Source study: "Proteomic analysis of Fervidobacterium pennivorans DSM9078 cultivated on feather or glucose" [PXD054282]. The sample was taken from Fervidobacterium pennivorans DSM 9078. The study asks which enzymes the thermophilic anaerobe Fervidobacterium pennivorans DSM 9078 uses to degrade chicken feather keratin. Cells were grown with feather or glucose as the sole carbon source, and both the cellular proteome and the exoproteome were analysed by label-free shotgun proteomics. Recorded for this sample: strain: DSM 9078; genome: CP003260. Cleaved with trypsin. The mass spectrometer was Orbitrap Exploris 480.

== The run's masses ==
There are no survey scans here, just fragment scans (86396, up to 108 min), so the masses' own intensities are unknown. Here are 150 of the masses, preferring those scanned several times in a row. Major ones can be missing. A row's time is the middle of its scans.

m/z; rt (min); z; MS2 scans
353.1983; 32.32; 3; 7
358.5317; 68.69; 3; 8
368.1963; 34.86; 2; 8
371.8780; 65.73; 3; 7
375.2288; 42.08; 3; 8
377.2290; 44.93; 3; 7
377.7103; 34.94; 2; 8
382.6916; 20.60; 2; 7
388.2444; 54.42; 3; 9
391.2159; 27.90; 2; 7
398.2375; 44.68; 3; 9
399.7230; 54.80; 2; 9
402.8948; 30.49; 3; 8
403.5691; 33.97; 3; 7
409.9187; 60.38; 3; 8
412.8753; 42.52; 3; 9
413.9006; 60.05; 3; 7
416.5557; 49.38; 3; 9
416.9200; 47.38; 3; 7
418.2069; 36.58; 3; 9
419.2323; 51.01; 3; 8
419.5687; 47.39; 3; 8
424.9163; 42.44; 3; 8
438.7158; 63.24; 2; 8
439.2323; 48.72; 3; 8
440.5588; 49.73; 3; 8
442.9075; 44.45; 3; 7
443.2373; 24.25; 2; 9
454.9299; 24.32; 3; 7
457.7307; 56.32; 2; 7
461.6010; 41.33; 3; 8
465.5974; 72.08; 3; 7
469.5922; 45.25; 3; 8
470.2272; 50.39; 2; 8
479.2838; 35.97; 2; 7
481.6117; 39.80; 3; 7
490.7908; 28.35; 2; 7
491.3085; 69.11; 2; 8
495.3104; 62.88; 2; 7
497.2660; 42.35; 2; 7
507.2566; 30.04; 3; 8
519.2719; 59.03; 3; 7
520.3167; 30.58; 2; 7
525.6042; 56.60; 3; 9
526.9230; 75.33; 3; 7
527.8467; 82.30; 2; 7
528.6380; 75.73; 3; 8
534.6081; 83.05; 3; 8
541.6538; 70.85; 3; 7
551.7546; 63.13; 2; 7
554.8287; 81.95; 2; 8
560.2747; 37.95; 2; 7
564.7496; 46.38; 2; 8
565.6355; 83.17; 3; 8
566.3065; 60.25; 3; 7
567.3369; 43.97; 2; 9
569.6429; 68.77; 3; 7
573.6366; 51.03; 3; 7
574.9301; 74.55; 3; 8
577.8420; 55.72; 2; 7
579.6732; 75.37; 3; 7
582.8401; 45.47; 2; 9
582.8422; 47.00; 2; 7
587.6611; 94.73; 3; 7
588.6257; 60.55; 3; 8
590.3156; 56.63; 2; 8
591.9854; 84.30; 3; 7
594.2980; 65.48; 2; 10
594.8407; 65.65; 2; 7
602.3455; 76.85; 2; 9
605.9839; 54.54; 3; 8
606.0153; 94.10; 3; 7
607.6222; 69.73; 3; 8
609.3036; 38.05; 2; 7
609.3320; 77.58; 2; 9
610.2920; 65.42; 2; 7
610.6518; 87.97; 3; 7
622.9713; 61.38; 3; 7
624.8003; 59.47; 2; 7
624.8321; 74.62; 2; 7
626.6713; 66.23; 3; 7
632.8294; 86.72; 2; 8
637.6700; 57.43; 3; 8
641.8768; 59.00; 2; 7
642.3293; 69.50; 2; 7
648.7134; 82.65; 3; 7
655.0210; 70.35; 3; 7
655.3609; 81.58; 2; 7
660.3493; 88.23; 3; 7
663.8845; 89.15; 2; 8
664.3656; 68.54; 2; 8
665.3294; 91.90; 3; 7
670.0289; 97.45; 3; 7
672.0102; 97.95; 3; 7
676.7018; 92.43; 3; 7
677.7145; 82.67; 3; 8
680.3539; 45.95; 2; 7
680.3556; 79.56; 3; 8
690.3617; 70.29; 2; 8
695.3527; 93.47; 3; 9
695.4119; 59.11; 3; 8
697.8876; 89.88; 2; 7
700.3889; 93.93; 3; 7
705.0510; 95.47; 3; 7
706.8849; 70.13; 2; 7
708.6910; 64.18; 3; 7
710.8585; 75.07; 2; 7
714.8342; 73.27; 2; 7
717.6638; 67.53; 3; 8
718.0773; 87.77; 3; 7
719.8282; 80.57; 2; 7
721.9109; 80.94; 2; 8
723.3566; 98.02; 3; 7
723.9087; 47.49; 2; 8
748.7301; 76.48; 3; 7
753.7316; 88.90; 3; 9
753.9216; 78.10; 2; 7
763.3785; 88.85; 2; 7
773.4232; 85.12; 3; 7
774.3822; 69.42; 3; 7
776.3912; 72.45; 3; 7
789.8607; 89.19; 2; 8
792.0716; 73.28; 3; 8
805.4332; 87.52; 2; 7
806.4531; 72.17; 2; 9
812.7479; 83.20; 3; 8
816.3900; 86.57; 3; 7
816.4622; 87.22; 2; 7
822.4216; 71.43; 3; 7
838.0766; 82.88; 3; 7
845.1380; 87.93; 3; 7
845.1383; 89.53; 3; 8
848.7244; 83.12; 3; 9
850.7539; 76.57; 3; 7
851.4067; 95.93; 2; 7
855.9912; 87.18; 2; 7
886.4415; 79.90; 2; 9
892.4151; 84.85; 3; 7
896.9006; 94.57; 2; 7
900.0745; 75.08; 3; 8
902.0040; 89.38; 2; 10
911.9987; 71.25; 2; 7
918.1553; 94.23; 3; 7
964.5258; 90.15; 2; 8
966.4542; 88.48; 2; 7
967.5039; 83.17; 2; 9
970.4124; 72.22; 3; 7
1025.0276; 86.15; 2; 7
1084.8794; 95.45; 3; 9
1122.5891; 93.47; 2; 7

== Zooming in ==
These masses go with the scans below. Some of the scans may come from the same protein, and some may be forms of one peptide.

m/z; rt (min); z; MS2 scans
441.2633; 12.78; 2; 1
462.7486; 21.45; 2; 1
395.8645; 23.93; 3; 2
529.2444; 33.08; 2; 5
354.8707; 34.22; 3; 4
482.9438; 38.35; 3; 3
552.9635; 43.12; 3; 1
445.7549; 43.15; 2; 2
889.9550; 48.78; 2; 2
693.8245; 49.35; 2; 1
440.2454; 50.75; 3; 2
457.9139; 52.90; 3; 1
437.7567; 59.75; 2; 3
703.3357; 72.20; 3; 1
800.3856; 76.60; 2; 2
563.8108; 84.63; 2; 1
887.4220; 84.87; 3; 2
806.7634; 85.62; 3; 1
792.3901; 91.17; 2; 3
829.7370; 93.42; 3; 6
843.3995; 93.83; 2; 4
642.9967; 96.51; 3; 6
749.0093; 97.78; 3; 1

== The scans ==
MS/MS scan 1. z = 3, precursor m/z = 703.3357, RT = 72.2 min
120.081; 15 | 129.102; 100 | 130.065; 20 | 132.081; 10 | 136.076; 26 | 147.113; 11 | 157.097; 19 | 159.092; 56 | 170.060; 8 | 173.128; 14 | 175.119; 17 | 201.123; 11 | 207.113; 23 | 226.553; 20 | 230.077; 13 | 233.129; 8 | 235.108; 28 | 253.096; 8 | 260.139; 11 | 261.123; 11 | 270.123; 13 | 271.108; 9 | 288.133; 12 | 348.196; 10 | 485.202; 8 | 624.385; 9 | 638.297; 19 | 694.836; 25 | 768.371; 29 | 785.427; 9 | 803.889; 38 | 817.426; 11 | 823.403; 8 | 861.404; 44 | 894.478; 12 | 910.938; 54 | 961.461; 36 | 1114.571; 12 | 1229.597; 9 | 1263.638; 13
Peak identities: 120.08: imm. F, 159.09: imm. W, 173.13: TV-CO internal, 175.12: y1, 201.12: TV internal, 207.11: SF-CO internal, 235.11: SF internal, 260.14: a2, 270.12: b2-H2O, 288.13: b2, 638.30: y11²⁺, 694.84: y12²⁺, 768.37: y13²⁺, 803.89: y14²⁺, 861.40: y15²⁺, 910.94: y16²⁺, 961.46: y17²⁺
Candidate: WTVDAFLNSSFEGGRHER, probability 90%
Protein: Ribose 5-phosphate isomerase B (Ferpe_0994, H9UC60)

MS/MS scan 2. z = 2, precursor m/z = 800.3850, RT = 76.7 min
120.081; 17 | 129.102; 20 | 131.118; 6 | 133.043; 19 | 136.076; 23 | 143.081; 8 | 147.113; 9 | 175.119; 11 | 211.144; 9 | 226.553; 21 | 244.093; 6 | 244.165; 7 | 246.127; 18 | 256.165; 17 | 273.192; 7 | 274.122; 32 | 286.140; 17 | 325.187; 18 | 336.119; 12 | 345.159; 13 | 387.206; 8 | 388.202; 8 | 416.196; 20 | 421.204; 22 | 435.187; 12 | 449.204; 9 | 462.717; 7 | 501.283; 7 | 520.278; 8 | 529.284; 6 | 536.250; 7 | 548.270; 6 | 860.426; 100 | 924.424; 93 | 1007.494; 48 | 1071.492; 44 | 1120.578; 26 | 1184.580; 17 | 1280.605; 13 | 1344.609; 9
Peak identities: 120.08: imm. F, 133.04: imm. C(cam), 136.08: imm. Y, 143.08: b2, 175.12: y1, 256.17: b3, 345.16: ALC(cam) internal, 387.21: LC(cam)L internal, 388.20: a4, 416.20: b4, 462.72: y8²⁺, 501.28: a5, 529.28: b5, 536.25: y9²⁺, 860.43: y8-CH4SO, 924.42: y8, 1007.49: y9-CH4SO, 1071.49: y9, 1120.58: y10-CH4SO, 1184.58: y10, 1280.61: y11-CH4SO, 1344.61: y11
Candidate: AALC(cam)LFPEM(ox)AAYAR, probability 90%
Protein: Ribose 5-phosphate isomerase B (Ferpe_0994, H9UC60)

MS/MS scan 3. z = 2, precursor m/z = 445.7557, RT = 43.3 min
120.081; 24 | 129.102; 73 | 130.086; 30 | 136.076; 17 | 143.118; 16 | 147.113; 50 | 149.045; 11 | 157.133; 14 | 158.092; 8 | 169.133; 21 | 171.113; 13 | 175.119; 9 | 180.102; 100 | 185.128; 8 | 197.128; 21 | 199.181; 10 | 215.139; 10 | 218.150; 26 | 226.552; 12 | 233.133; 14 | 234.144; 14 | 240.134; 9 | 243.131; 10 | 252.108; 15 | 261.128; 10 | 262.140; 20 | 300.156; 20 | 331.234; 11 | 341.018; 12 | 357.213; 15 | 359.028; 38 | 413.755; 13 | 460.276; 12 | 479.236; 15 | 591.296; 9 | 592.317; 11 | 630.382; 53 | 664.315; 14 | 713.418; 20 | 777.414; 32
Peak identities: 129.10: y1-H2O, 130.09: y1-NH3, 147.11: y1, 197.13: b2-CH4SO, 218.15: y2, 233.13: a2, 261.13: b2, 300.16: GIE internal, 331.23: y3, 413.76: precursor-CH4SO²⁺, 460.28: y4, 630.38: y6, 713.42: y7-CH4SO, 777.41: y7
Candidate: LM(ox)GIELAK, probability 99%
Protein: Ribose 5-phosphate isomerase B (Ferpe_0994, H9UC60)

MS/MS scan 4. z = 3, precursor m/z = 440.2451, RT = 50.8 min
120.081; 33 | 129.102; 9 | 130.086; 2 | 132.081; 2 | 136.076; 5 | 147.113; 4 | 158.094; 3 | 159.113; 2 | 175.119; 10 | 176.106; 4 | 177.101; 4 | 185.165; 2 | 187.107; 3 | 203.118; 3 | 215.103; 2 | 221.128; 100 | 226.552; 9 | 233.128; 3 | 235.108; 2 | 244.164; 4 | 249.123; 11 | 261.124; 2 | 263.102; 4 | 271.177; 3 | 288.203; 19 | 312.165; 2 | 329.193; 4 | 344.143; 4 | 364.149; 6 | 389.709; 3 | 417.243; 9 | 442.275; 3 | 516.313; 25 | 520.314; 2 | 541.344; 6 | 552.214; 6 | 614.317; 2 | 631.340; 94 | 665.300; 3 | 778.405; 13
Peak identities: 158.09: y1-NH3, 175.12: y1, 271.18: y5²⁺, 312.17: y3-NH3, 329.19: y3, 442.28: y4, 541.34: y5, 552.21: b5, 665.30: b6
Candidate: HNDANILVLPGR, probability 90%
Protein: Ribose 5-phosphate isomerase B (Ferpe_0994, H9UC60)

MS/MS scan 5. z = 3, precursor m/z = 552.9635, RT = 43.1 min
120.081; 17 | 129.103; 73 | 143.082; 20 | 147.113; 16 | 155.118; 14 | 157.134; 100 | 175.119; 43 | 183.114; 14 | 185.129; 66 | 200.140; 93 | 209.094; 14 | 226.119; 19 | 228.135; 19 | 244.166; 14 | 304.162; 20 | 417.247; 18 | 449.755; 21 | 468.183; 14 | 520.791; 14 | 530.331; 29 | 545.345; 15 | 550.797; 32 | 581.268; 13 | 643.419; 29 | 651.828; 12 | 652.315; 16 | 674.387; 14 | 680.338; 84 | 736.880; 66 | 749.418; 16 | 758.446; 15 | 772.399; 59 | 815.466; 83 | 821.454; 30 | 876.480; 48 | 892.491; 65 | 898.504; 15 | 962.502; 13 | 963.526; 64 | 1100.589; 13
Peak identities: 120.08: imm. F, 143.08: AA internal, 157.13: a2, 175.12: y1, 185.13: b2, 304.16: y2, 545.35: y4, 550.80: y9²⁺, 651.83: y11²⁺, 674.39: y5, 680.34: y12²⁺, 736.88: y13²⁺, 772.40: y14²⁺, 821.45: y6, 892.49: y7, 963.53: y8, 1100.59: y9
Candidate: IAIGSDHAAFELKER, probability 99%
Protein: Ribose 5-phosphate isomerase B (Ferpe_0994, H9UC60)

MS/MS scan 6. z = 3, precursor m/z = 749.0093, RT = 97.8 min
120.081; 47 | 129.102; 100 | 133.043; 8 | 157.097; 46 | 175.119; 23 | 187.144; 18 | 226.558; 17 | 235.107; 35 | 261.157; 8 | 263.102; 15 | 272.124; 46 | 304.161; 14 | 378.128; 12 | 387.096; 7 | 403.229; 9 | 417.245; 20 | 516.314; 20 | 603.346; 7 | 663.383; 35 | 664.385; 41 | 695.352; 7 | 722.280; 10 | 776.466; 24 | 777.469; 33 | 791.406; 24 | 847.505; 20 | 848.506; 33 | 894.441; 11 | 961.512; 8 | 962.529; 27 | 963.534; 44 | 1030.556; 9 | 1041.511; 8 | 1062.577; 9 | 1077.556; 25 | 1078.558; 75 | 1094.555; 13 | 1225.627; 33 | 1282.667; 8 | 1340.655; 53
Peak identities: 120.08: imm. F, 129.10: y1-H2O, 133.04: imm. C(cam), 261.16: y2, 387.10: b3-H2O, 403.23: y4, 516.31: y5, 603.35: y6, 722.28: b6, 791.41: y8, 961.51: y10
Candidate: EC(cam)DFGILMC(cam)GTGIGMSIAANK, probability 90%
Protein: Ribose 5-phosphate isomerase B (Ferpe_0994, H9UC60)
Likely also present: GVDFDDALFVIER, 2+, precursor 748.37. Ions: 157.10: b2, 175.12: y1, 272.12: b3, 304.16: y2, 417.25: y3, 663.38: y5, 776.47: y6, 847.51: y7, 962.53: y8, 1077.56: y9

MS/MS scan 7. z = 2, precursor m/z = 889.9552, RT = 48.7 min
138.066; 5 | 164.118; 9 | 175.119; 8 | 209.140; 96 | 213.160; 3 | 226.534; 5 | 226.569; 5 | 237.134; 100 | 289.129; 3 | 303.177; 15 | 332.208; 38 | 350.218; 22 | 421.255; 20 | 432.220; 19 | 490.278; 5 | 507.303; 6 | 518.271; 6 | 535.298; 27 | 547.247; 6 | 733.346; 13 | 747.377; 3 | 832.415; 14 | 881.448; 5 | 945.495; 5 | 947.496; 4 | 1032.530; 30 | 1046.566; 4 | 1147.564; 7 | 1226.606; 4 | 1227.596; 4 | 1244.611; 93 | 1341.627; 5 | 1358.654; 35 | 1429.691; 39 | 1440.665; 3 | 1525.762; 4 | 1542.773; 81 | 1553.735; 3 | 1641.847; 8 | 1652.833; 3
Peak identities: 175.12: y1, 209.14: a2, 213.16: VL internal, 237.13: b2, 303.18: y2, 332.21: b3-H2O, 350.22: b3, 421.26: b4, 432.22: y3, 507.30: a5, 518.27: b5-NH3, 535.30: b5, 547.25: y4, 733.35: y6, 747.38: b7, 832.42: y7, 881.45: precursor-NH3²⁺, 945.50: y8, 947.50: b9, 1032.53: y9, 1046.57: b10, 1147.56: y10, 1226.61: y11-H2O, 1244.61: y11, 1341.63: y12-NH3, 1358.65: y12, 1429.69: y13, 1542.77: y14, 1641.85: y15
Candidate: HVLANPDSIVSVDEQR, probability 99%
Protein: sucrose-phosphate synthase (Ferpe_0508, H9UAV3)

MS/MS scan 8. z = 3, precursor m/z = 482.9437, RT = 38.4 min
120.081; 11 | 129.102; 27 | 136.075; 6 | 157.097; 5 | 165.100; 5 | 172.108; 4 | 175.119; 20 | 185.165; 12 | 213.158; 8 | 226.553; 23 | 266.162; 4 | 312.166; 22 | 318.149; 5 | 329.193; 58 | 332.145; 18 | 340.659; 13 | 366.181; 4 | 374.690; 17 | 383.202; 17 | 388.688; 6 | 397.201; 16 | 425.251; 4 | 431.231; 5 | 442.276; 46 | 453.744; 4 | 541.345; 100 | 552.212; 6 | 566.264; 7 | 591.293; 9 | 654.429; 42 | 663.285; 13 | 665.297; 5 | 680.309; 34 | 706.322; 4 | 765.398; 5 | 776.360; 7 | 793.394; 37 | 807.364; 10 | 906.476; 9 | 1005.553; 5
Compared with scan 4, the neutral mass is about 128.10 Da heavier. The peaks in common include scan 4's y1, y3, y4 and y5. Moved by the same mass: scan 4's b5 to 680.31 (b6 here), b6 to 793.39 (b7 here).
Peak identities: 165.10: y3²⁺, 175.12: y1, 185.17: LV-CO internal, 213.16: LV internal, 266.16: b2, 312.17: y3-NH3, 329.19: y3, 332.15: b6-NH3²⁺, 340.66: b6²⁺, 388.69: b7-NH3²⁺, 397.20: b7²⁺, 425.25: y4-NH3, 442.28: y4, 453.74: b8²⁺, 541.35: y5, 566.26: b5, 654.43: y6, 663.29: b6-NH3, 680.31: b6, 765.40: a7, 776.36: b7-NH3, 793.39: b7, 906.48: b8, 1005.55: b9
Candidate: KHNDANILVLPGR, probability 99%
Protein: Ribose 5-phosphate isomerase B (Ferpe_0994, H9UC60)

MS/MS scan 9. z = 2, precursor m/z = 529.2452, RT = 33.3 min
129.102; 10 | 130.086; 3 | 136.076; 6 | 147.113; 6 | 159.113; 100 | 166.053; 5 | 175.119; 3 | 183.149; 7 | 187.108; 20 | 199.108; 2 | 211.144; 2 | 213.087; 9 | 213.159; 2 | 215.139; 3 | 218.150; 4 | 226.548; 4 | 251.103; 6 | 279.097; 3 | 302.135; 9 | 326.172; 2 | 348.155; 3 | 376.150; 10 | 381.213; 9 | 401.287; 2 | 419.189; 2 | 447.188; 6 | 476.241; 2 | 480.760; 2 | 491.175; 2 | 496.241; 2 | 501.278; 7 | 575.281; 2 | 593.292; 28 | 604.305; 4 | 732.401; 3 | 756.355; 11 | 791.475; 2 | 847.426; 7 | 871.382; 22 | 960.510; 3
Peak identities: 129.10: y1-H2O, 130.09: y1-NH3, 136.08: imm. Y, 147.11: y1, 159.11: a2, 187.11: b2, 213.09: PD internal, 218.15: y2, 251.10: DY-CO internal, 279.10: DY internal, 302.14: b3, 376.15: DYP internal, 381.21: y3, 447.19: b4-H2O, 491.18: DYPD internal, 496.24: y4, 575.28: y5-H2O, 593.29: y5, 756.36: y6, 871.38: y7
Candidate: SVDYPDYAK, probability 99%
Protein: Ribose 5-phosphate isomerase B (Ferpe_0994, H9UC60)

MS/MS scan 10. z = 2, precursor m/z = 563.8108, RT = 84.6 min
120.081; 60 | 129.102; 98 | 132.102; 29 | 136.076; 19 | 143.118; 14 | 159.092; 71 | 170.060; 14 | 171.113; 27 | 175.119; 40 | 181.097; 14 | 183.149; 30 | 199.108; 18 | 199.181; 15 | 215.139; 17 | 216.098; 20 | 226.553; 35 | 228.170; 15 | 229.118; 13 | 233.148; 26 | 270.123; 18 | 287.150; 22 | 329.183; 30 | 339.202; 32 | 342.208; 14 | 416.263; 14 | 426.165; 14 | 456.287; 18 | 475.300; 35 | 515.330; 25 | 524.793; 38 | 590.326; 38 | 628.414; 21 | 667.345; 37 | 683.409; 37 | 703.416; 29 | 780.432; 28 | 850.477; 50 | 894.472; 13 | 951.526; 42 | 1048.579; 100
Peak identities: 120.08: imm. F, 132.10: y1, 136.08: imm. Y, 215.14: y2-H2O, 233.15: y2, 329.18: y3-H2O, 426.17: FYD internal, 667.35: b5, 780.43: b6, 894.47: b7
Candidate: KFYDLINTL, probability 99%
Protein: sucrose-phosphate synthase (Ferpe_0508, H9UAV3)

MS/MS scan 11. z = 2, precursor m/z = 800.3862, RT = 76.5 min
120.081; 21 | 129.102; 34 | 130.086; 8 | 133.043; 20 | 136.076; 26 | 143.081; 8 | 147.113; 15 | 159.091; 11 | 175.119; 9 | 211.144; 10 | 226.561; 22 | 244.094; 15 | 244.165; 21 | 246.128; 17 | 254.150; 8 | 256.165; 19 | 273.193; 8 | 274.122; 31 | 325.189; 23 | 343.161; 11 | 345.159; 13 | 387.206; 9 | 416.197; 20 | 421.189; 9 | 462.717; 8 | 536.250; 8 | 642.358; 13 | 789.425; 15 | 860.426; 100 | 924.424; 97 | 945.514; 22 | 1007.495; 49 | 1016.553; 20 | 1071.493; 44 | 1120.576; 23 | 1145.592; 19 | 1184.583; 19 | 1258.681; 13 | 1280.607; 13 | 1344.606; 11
Same precursor as scan 2 and at about the same time. Recurring here: scan 2's b4, y1, y8, y8²⁺, y9, y9²⁺, y10 and y11.
Peak identities: 120.08: imm. F, 133.04: imm. C(cam), 136.08: imm. Y, 143.08: b2, 175.12: y1, 256.17: b3, 345.16: ALC(cam) internal, 387.21: LC(cam)L internal, 416.20: b4, 421.19: C(cam)LF internal, 462.72: y8²⁺, 536.25: y9²⁺, 860.43: y8-CH4SO, 924.42: y8, 1007.50: y9-CH4SO, 1071.49: y9, 1120.58: y10-CH4SO, 1184.58: y10, 1280.61: y11-CH4SO, 1344.61: y11
Candidate: AALC(cam)LFPEM(ox)AAYAR, probability 90%
Protein: Ribose 5-phosphate isomerase B (Ferpe_0994, H9UC60)

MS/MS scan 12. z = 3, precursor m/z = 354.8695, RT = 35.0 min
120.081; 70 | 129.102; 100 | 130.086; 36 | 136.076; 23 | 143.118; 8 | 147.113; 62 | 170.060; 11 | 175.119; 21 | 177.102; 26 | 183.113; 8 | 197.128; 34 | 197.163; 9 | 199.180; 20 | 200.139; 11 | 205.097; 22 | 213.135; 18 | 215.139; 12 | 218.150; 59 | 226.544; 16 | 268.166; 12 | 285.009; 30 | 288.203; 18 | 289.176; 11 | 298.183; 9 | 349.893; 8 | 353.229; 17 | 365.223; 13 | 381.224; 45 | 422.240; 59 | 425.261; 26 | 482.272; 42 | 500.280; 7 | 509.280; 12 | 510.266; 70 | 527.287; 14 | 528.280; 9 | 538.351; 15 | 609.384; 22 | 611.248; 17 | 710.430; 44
Peak identities: none
Candidate: unknown

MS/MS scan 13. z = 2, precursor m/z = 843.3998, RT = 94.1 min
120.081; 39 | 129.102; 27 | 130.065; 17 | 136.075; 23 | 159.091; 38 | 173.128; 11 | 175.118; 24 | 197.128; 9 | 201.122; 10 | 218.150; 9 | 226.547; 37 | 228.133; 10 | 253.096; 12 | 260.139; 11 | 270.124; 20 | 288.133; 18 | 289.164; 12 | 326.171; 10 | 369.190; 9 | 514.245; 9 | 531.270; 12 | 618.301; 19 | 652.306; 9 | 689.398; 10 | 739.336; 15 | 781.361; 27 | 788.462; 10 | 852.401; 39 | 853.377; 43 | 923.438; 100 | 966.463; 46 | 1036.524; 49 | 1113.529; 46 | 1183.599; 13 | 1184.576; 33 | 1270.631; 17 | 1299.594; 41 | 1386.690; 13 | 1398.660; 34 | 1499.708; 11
Peak identities: 120.08: imm. F, 159.09: imm. W, 173.13: TV-CO internal, 175.12: y1, 201.12: TV internal, 228.13: LN internal, 260.14: a2, 270.12: b2-H2O, 288.13: b2, 289.16: y3, 369.19: b3-H2O, 652.31: y6, 739.34: y7, 853.38: y8, 966.46: y9, 1113.53: y10, 1184.58: y11, 1299.59: y12, 1398.66: y13, 1499.71: y14
Candidate: WTVDAFLNSSFEGGR, probability 99%
Protein: Ribose 5-phosphate isomerase B (Ferpe_0994, H9UC60)

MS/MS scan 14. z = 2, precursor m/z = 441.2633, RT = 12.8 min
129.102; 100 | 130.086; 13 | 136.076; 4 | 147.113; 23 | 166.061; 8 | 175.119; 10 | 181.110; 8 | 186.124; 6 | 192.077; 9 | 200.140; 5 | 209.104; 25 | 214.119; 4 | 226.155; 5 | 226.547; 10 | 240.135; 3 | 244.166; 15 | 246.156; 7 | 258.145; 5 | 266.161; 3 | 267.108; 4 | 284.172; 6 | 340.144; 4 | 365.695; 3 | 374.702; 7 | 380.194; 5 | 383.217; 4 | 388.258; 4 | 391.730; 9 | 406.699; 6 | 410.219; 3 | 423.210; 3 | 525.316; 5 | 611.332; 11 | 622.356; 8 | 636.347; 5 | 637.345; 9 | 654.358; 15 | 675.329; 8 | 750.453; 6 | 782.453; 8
Peak identities: 129.10: y1-H2O, 130.09: y1-NH3, 147.11: y1, 258.15: y2-NH3, 380.19: EHL internal, 383.22: y6-NH3²⁺, 388.26: y3, 391.73: y6²⁺, 525.32: y4, 636.35: y5-H2O, 654.36: y5, 782.45: y6
Candidate: VKEHLQK, probability 99%
Protein: Ribose 5-phosphate isomerase B (Ferpe_0994, H9UC60)

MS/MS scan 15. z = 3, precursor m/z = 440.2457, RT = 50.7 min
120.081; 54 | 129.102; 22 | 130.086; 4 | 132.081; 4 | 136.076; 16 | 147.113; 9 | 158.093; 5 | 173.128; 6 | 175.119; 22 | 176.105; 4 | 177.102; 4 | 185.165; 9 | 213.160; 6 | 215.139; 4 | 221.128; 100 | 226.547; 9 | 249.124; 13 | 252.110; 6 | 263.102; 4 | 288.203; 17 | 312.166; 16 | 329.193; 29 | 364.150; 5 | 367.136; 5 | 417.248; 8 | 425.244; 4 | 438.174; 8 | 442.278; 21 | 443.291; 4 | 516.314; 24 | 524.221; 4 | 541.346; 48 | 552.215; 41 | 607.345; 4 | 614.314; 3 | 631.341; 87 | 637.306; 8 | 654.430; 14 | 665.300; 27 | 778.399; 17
The same precursor as scan 4 and at about the same time. Shared peaks include scan 4's b5, b6, y1, y3, y4 and y5.
Peak identities: 158.09: y1-NH3, 175.12: y1, 252.11: b2, 312.17: y3-NH3, 329.19: y3, 367.14: b3, 438.17: b4, 442.28: y4, 524.22: a5, 541.35: y5, 552.22: b5, 637.31: a6, 654.43: y6, 665.30: b6
Candidate: HNDANILVLPGR, probability 99%
Protein: Ribose 5-phosphate isomerase B (Ferpe_0994, H9UC60)

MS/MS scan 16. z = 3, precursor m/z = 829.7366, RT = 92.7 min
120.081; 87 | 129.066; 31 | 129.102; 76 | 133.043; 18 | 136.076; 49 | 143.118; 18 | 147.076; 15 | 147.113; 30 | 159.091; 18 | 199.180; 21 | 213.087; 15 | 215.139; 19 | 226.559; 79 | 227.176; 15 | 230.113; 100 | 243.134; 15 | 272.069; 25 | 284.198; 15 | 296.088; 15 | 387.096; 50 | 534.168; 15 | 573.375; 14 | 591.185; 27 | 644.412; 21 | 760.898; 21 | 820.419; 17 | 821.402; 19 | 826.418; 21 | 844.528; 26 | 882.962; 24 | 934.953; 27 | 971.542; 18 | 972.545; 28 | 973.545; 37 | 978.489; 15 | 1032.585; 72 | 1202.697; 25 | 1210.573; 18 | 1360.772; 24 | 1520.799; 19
Peak identities: 120.08: imm. F, 129.10: y1-H2O, 133.04: imm. C(cam), 147.11: y1, 199.18: IL-CO internal, 227.18: IL internal, 272.07: b2-H2O, 284.20: GIL internal, 387.10: b3-H2O, 534.17: b4-H2O, 573.38: y5, 591.19: b5-H2O, 644.41: y6, 760.90: y15²⁺, 826.42: y16²⁺, 844.53: y8, 882.96: y17²⁺, 1032.59: y10, 1202.70: y12, 1360.77: y14, 1520.80: y15
Candidate: EC(cam)DFGILMC(cam)GTGIGMSIAANKIK at M+1, probability 90%
Protein: Ribose 5-phosphate isomerase B (Ferpe_0994, H9UC60)

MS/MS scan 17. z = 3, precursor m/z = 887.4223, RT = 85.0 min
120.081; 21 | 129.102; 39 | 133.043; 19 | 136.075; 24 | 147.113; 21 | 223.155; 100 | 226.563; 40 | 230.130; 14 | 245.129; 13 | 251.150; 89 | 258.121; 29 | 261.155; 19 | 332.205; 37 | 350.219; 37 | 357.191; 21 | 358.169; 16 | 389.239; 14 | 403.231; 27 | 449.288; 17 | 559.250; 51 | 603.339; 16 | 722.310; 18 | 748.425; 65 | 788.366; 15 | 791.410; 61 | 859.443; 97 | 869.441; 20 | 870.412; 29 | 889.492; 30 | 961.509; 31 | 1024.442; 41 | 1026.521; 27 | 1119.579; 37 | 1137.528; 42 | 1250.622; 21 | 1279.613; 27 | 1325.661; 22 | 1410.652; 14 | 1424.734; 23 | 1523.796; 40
Against scan 6, this peptide measures about 415.24 Da heavier. The peaks in common include scan 6's y2, y4, y6, y8 and y10. Moved by the same mass: that scan's b6 to 1137.53 (b10 here).
Peak identities: 120.08: imm. F, 129.10: y1-H2O, 133.04: imm. C(cam), 147.11: y1, 261.16: y2, 403.23: y4, 603.34: y6, 791.41: y8, 961.51: y10, 1024.44: b9, 1119.58: y12, 1137.53: b10, 1250.62: b11, 1279.61: y13, 1410.65: y14
Candidate: VTSKEC(cam)DFGILMC(cam)GTGIGMSIAANK, probability 90%
Protein: Ribose 5-phosphate isomerase B (Ferpe_0994, H9UC60)

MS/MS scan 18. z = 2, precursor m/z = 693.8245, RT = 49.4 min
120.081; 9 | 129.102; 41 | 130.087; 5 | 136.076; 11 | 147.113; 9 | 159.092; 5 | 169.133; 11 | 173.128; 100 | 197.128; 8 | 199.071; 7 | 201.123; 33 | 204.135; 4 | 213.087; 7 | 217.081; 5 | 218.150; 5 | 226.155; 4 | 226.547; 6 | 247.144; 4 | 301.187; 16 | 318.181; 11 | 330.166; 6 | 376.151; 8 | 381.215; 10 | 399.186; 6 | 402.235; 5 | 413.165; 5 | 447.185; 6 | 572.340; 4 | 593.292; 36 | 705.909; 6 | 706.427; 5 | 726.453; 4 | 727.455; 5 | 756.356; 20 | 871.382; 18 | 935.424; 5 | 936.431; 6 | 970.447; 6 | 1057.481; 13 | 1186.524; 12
Compared with scan 9, the neutral mass is about 329.16 Da heavier. The peaks in common include scan 9's y1, y2, y3, y5, y6 and y7.
Peak identities: 129.10: y1-H2O, 130.09: y1-NH3, 136.08: imm. Y, 147.11: y1, 173.13: a2, 199.07: ES-H2O internal, 201.12: b2, 213.09: PD internal, 217.08: ES internal, 218.15: y2, 330.17: b3, 376.15: DYP internal, 381.22: y3, 399.19: b4-H2O, 447.19: PDYA internal, 593.29: y5, 756.36: y6, 871.38: y7, 970.45: y8, 1057.48: y9, 1186.52: y10
Candidate: SIESVDYPDYAK, probability 99%
Protein: Ribose 5-phosphate isomerase B (Ferpe_0994, H9UC60)

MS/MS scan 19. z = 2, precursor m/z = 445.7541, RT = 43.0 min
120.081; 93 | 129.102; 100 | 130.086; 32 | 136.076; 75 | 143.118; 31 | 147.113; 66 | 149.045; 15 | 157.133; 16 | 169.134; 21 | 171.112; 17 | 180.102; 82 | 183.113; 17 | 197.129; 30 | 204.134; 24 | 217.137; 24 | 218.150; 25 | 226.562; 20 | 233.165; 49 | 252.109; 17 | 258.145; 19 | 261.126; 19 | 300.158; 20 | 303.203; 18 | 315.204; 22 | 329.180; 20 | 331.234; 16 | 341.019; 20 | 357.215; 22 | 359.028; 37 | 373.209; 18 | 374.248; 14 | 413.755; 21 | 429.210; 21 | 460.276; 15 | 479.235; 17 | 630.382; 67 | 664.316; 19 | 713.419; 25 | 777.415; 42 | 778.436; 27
The same precursor as scan 3 and at about the same time. The peaks in common include that scan's b2, y1, y2, y3, y4, y6 and y7.
Peak identities: 129.10: y1-H2O, 130.09: y1-NH3, 147.11: y1, 197.13: b2-CH4SO, 218.15: y2, 261.13: b2, 331.23: y3, 413.76: precursor-CH4SO²⁺, 460.28: y4, 630.38: y6, 713.42: y7-CH4SO, 777.42: y7
Candidate: LM(ox)GIELAK, probability 99%
Protein: Ribose 5-phosphate isomerase B (Ferpe_0994, H9UC60)

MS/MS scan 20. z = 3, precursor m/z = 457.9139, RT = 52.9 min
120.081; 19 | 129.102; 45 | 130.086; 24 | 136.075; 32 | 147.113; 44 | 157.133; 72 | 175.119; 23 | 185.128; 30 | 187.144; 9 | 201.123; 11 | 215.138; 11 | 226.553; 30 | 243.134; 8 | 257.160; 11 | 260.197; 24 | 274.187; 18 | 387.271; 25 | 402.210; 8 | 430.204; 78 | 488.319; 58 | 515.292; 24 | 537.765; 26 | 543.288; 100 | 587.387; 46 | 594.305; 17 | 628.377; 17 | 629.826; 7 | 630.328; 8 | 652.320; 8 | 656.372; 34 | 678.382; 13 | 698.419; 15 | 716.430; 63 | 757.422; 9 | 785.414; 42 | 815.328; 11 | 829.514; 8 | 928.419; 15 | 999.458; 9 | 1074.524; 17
Compared with scan 5, the neutral mass is about 285.15 Da lighter. Shared peaks include that scan's b2. Shifted by that mass, divided by the ion's charge: scan 5's y4 to 260.20 (y2 here), y8 to 678.38 (y6 here), y12²⁺ to 537.77 (y10²⁺ here), y13²⁺ to 594.31 (y11²⁺ here), y14²⁺ to 629.83 (y12²⁺ here).
Peak identities: 120.08: imm. F, 129.10: y1-H2O, 130.09: y1-NH3, 147.11: y1, 157.13: a2, 185.13: b2, 260.20: y2, 537.77: y10²⁺, 594.31: y11²⁺, 629.83: y12²⁺, 630.33: y12²⁺ M+1, 678.38: y6, 1074.52: y10
Candidate: IAIGSDHAAFELK, probability 99%
Protein: Ribose 5-phosphate isomerase B (Ferpe_0994, H9UC60)
Likely also present: RGSEIIEVTIVR, 3+, precursor 457.94. Ions: 175.12: y1, 274.19: y2, 387.27: y3, 430.20: b4, 488.32: y4, 543.29: b5, 587.39: y5, 656.37: b6, 716.43: y6, 785.41: b7, 829.51: y7

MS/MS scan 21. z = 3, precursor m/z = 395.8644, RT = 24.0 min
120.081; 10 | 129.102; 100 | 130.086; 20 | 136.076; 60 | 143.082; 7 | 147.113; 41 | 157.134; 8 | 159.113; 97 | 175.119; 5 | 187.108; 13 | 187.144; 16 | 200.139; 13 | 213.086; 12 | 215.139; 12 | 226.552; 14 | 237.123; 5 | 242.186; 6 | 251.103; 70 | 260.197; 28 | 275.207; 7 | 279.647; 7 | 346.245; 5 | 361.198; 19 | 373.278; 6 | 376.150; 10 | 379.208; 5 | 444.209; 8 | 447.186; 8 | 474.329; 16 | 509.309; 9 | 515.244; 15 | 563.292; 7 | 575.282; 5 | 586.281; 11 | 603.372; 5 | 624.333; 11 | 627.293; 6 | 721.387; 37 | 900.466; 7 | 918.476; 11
Relative to scan 9, the neutral mass is about 128.10 Da heavier. Shared peaks include scan 9's b2 and y1. Moved by the same mass: that scan's y2 to 346.25 (y3 here), y3 to 509.31 (y4 here), y4 to 624.33 (y5 here), y5 to 721.39 (y6 here).
Peak identities: 129.10: y1-H2O, 130.09: y1-NH3, 136.08: imm. Y, 147.11: y1, 159.11: a2, 187.11: b2, 200.14: AK internal, 213.09: PD internal, 275.21: y2, 346.25: y3, 361.20: y6²⁺, 376.15: DYP internal, 447.19: b4-H2O, 509.31: y4, 575.28: PDYAK internal, 624.33: y5, 721.39: y6
Candidate: SVDYPDYAKK, probability 99%
Protein: Ribose 5-phosphate isomerase B (Ferpe_0994, H9UC60)

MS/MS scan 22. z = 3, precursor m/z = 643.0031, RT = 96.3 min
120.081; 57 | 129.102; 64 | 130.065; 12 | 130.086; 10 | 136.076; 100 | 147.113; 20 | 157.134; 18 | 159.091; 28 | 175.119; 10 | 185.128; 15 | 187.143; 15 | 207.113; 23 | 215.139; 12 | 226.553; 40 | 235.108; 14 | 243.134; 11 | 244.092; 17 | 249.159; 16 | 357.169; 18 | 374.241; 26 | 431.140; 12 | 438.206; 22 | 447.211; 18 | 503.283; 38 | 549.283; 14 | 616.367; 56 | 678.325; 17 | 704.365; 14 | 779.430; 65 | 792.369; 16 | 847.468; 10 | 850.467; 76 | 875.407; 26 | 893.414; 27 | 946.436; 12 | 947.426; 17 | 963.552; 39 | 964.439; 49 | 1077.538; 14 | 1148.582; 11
Peak identities: 120.08: imm. F, 129.10: y1-H2O, 130.09: y1-NH3, 136.08: imm. Y, 147.11: y1, 157.13: AL-CO internal, 159.09: imm. W, 185.13: AL internal, 207.11: FS-CO internal, 215.14: LE-CO internal, 235.11: FS internal, 243.13: LE internal, 244.09: EN internal, 374.24: y3, 438.21: b7-H2O²⁺, 447.21: b7²⁺, 503.28: y4, 549.28: b4, 616.37: y5, 678.33: b5, 779.43: y6, 792.37: b6, 850.47: y7, 875.41: b7-H2O, 893.41: b7, 946.44: b8-H2O, 947.43: b8-NH3, 963.55: y8, 1077.54: b9, 1148.58: b10
Candidate: KFSWENTALAYLENIK, probability 99%
Protein: sucrose-phosphate synthase (Ferpe_0508, H9UAV3)

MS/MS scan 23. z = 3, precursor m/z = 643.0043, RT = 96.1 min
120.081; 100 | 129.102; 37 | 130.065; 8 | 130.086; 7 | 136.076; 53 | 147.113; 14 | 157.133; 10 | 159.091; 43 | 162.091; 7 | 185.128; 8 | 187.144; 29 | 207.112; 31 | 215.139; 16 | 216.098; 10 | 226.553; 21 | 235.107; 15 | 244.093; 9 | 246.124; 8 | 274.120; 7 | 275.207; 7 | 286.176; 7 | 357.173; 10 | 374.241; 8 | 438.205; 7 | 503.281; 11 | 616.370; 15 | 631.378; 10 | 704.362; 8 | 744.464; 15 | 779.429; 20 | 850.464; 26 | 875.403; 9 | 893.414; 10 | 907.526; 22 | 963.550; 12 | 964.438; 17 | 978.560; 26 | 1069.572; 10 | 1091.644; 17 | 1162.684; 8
Same precursor as scan 22 and at about the same time. Recurring here: that scan's b7, y1, y3, y4, y5, y6, y7 and y8.
Peak identities: 120.08: imm. F, 129.10: y1-H2O, 130.09: y1-NH3, 136.08: imm. Y, 147.11: y1, 157.13: AL-CO internal, 159.09: imm. W, 185.13: AL internal, 207.11: FS-CO internal, 216.10: NT internal, 235.11: FS internal, 244.09: EN internal, 246.12: SW-CO internal, 274.12: SW internal, 286.18: TAL internal, 374.24: y3, 438.21: b7-H2O²⁺, 503.28: y4, 616.37: y5, 779.43: y6, 850.46: y7, 875.40: b7-H2O, 893.41: b7, 963.55: y8
Candidate: KFSWENTALAYLENIK, probability 99%
Protein: sucrose-phosphate synthase (Ferpe_0508, H9UAV3)

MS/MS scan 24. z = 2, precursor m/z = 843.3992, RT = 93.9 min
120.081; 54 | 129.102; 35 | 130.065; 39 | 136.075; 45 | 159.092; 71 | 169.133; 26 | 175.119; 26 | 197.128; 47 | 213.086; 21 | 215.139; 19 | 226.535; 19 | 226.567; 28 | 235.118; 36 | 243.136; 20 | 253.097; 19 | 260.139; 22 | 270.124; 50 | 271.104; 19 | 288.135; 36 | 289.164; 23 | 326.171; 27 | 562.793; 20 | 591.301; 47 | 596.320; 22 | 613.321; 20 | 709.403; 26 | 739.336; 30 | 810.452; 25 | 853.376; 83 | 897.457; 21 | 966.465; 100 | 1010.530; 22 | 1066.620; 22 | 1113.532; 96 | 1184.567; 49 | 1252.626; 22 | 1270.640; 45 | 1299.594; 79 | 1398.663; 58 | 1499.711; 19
Same precursor as scan 13 and at about the same time. Shared peaks include that scan's y7, y8, y9, y10, y11, y12, y13 and y14.
Peak identities: 120.08: imm. F, 159.09: imm. W, 175.12: y1, 260.14: a2, 270.12: b2-H2O, 288.14: b2, 289.16: y3, 739.34: y7, 853.38: y8, 966.47: y9, 1113.53: y10, 1184.57: y11, 1299.59: y12, 1398.66: y13, 1499.71: y14
Candidate: WTVDAFLNSSFEGGR, probability 99%
Protein: Ribose 5-phosphate isomerase B (Ferpe_0994, H9UC60)

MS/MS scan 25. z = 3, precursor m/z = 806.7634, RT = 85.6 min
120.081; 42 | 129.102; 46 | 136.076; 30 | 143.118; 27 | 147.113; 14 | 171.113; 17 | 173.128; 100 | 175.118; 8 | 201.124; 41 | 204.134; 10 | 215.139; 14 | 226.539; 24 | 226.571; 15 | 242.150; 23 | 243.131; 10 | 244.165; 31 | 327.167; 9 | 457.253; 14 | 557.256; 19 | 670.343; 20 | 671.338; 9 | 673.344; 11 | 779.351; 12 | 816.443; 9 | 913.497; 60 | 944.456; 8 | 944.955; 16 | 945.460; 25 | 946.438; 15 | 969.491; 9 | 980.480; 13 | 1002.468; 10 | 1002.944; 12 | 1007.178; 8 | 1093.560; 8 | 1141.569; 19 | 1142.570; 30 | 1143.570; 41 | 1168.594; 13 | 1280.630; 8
Peak identities: none
Candidate: not identified

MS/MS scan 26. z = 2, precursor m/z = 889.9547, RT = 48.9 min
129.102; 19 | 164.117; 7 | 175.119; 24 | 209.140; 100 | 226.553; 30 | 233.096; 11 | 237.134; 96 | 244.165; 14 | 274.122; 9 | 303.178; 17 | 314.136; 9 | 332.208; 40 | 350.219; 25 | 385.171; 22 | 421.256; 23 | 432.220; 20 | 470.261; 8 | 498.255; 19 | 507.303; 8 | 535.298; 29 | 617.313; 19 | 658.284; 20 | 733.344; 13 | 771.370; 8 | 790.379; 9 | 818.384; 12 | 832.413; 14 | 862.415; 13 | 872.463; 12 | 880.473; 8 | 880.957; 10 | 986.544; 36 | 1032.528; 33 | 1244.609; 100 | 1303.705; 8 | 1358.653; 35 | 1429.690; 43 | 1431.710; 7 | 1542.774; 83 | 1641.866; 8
Same precursor as scan 7 and at about the same time. The peaks in common include scan 7's y3, y6, y7, y9, y11, y12, y13 and y14.
Peak identities: 175.12: y1, 209.14: a2, 237.13: b2, 303.18: y2, 332.21: b3-H2O, 350.22: b3, 421.26: b4, 432.22: y3, 507.30: a5, 535.30: b5, 733.34: y6, 832.41: y7, 880.96: precursor-H2O²⁺, 1032.53: y9, 1244.61: y11, 1358.65: y12, 1429.69: y13, 1542.77: y14
Candidate: HVLANPDSIVSVDEQR, probability 99%
Protein: sucrose-phosphate synthase (Ferpe_0508, H9UAV3)

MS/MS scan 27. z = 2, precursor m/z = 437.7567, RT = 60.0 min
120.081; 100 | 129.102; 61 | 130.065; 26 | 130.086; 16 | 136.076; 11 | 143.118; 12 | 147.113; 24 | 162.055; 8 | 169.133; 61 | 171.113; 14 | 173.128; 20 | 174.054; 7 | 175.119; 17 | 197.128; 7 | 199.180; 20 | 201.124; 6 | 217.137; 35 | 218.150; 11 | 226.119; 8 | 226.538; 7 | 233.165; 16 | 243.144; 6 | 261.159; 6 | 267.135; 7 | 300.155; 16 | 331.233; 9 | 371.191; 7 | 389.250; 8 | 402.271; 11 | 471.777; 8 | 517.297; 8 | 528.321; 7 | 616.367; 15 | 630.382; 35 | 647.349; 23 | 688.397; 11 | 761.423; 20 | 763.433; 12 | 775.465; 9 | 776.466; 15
Relative to scan 19, this peptide measures about 15.99 Da lighter. Shared peaks include that scan's y1, y2, y3 and y6. Moved by the same mass: that scan's y7 to 761.42.
Peak identities: 129.10: y1-H2O, 130.09: y1-NH3, 147.11: y1, 201.12: y2-NH3, 217.14: a2, 218.15: y2, 300.16: GIE internal, 331.23: y3, 630.38: y6, 761.42: y7
Candidate: LMGIELAK, probability 99%
Protein: Ribose 5-phosphate isomerase B (Ferpe_0994, H9UC60)

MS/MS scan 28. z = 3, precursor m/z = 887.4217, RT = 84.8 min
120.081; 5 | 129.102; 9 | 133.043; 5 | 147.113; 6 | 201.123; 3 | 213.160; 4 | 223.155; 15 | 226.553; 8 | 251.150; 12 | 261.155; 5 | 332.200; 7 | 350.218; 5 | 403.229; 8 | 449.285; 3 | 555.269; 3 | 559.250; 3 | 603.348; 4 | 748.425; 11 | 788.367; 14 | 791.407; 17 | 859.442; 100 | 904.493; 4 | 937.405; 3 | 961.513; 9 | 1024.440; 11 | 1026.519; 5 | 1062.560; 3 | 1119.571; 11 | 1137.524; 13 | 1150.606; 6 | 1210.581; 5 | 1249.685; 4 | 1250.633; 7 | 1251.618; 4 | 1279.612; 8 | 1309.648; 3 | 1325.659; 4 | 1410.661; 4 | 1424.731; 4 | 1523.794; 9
The same precursor as scan 17 and at about the same time. The peaks in common include scan 17's y1, y2, y4, y6, y8, y10, y13 and y14.
Peak identities: 120.08: imm. F, 129.10: y1-H2O, 133.04: imm. C(cam), 147.11: y1, 201.12: b2, 261.16: y2, 403.23: y4, 603.35: y6, 791.41: y8, 904.49: y9, 961.51: y10, 1024.44: b9, 1062.56: y11, 1137.52: b10, 1279.61: y13, 1410.66: y14
Candidate: VTSKEC(cam)DFGILMC(cam)GTGIGMSIAANK, probability 99%
Protein: Ribose 5-phosphate isomerase B (Ferpe_0994, H9UC60)
Likely also present: VLLDAHM(ox)DEIGVVVTNIDDKGFLK, 3+, precursor 886.47. Ions: 213.16: b2, 1150.61: y10, 1210.58: b11, 1249.69: y11, 1309.65: b12

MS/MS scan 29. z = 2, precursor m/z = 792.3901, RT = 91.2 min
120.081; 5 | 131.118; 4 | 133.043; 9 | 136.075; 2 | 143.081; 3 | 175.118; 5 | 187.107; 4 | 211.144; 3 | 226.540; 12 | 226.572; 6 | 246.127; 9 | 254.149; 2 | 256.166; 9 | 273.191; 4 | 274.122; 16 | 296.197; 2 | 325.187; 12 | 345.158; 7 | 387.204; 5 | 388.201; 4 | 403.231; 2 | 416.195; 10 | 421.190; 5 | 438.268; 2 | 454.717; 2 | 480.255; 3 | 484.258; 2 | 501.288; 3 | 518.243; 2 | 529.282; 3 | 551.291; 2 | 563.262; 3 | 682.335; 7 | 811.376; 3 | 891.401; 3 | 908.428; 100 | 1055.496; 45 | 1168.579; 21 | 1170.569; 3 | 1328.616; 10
Against scan 2, this peptide measures about 15.99 Da lighter. The peaks in common include that scan's b2, b3, b4, b5 and y1. Shifted by that mass, divided by the ion's charge: that scan's y8 to 908.43, y8²⁺ to 454.72, y9 to 1055.50, y10 to 1168.58, y11 to 1328.62.
Peak identities: 120.08: imm. F, 133.04: imm. C(cam), 136.08: imm. Y, 143.08: b2, 175.12: y1, 246.13: LC(cam)-CO internal, 256.17: b3, 274.12: LC(cam) internal, 345.16: ALC(cam) internal, 387.20: LC(cam)L internal, 388.20: a4, 416.20: b4, 421.19: C(cam)LF internal, 454.72: y8²⁺, 480.26: y4, 501.29: a5, 518.24: C(cam)LFP internal, 529.28: b5, 551.29: y5, 682.34: y6, 811.38: y7, 891.40: y8-NH3, 908.43: y8, 1055.50: y9, 1168.58: y10, 1328.62: y11
Candidate: AALC(cam)LFPEMAAYAR, probability 99%
Protein: Ribose 5-phosphate isomerase B (Ferpe_0994, H9UC60)

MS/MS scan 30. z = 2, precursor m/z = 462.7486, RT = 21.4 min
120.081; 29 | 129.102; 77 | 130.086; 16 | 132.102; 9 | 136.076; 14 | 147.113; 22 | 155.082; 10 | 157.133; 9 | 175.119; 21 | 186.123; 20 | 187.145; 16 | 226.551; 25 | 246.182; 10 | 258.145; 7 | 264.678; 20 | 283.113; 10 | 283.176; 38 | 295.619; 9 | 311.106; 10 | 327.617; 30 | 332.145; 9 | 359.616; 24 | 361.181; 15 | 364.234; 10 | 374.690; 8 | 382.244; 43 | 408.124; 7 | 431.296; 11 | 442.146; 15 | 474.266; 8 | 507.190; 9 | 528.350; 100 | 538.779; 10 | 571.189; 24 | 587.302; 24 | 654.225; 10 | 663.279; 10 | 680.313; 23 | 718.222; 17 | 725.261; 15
Peak identities: 132.10: y1, 332.15: b6-NH3²⁺, 663.28: b6-NH3, 680.31: b6
Candidate: KHNDANIL, probability 60%
Protein: Ribose 5-phosphate isomerase B (Ferpe_0994, H9UC60), if the peptide is right

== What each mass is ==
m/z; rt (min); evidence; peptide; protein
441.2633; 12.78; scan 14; VKEHLQK; Ribose 5-phosphate isomerase B (H9UC60)
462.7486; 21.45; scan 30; KHNDANIL (uncertain); Ribose 5-phosphate isomerase B (H9UC60), if the peptide is right
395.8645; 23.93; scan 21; SVDYPDYAKK; Ribose 5-phosphate isomerase B (H9UC60)
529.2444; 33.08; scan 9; SVDYPDYAK; Ribose 5-phosphate isomerase B (H9UC60)
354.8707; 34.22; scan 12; not assigned; -
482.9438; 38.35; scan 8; KHNDANILVLPGR; Ribose 5-phosphate isomerase B (H9UC60)
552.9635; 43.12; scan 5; IAIGSDHAAFELKER; Ribose 5-phosphate isomerase B (H9UC60)
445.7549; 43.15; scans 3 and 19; LM(ox)GIELAK; Ribose 5-phosphate isomerase B (H9UC60)
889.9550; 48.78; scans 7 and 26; HVLANPDSIVSVDEQR; sucrose-phosphate synthase (H9UAV3)
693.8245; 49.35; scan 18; SIESVDYPDYAK; Ribose 5-phosphate isomerase B (H9UC60)
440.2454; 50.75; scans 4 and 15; HNDANILVLPGR; Ribose 5-phosphate isomerase B (H9UC60)
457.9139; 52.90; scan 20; IAIGSDHAAFELK; Ribose 5-phosphate isomerase B (H9UC60)
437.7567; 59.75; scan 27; LMGIELAK; Ribose 5-phosphate isomerase B (H9UC60)
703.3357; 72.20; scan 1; WTVDAFLNSSFEGGRHER; Ribose 5-phosphate isomerase B (H9UC60)
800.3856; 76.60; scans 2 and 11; AALC(cam)LFPEM(ox)AAYAR; Ribose 5-phosphate isomerase B (H9UC60)
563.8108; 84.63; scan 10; KFYDLINTL; sucrose-phosphate synthase (H9UAV3)
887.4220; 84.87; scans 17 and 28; VTSKEC(cam)DFGILMC(cam)GTGIGMSIAANK; Ribose 5-phosphate isomerase B (H9UC60)
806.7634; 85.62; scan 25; not assigned; -
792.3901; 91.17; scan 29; AALC(cam)LFPEMAAYAR; Ribose 5-phosphate isomerase B (H9UC60)
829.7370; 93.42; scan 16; EC(cam)DFGILMC(cam)GTGIGMSIAANKIK at M+1; Ribose 5-phosphate isomerase B (H9UC60)
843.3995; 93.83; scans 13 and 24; WTVDAFLNSSFEGGR; Ribose 5-phosphate isomerase B (H9UC60)
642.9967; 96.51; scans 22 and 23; KFSWENTALAYLENIK; sucrose-phosphate synthase (H9UAV3)
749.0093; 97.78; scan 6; EC(cam)DFGILMC(cam)GTGIGMSIAANK; Ribose 5-phosphate isomerase B (H9UC60)

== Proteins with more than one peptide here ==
- Scans 1, 2, 3, 4, 5, 6, 8, 9, 11, 13, 14, 15, 16, 17, 18, 19, 20, 21, 24, 27, 28 and 29: 15 peptides of Ribose 5-phosphate isomerase B (Ferpe_0994, H9UC60). These scans cover residues 3-24, 36-48, 53-79 and 83-135 of its 145 residues. Scan 30 may belong here too.
- Scans 7, 10, 22, 23 and 26: 3 peptides of sucrose-phosphate synthase (Ferpe_0508, H9UAV3). These scans cover residues 433-464 and 467-475 of its 475 residues.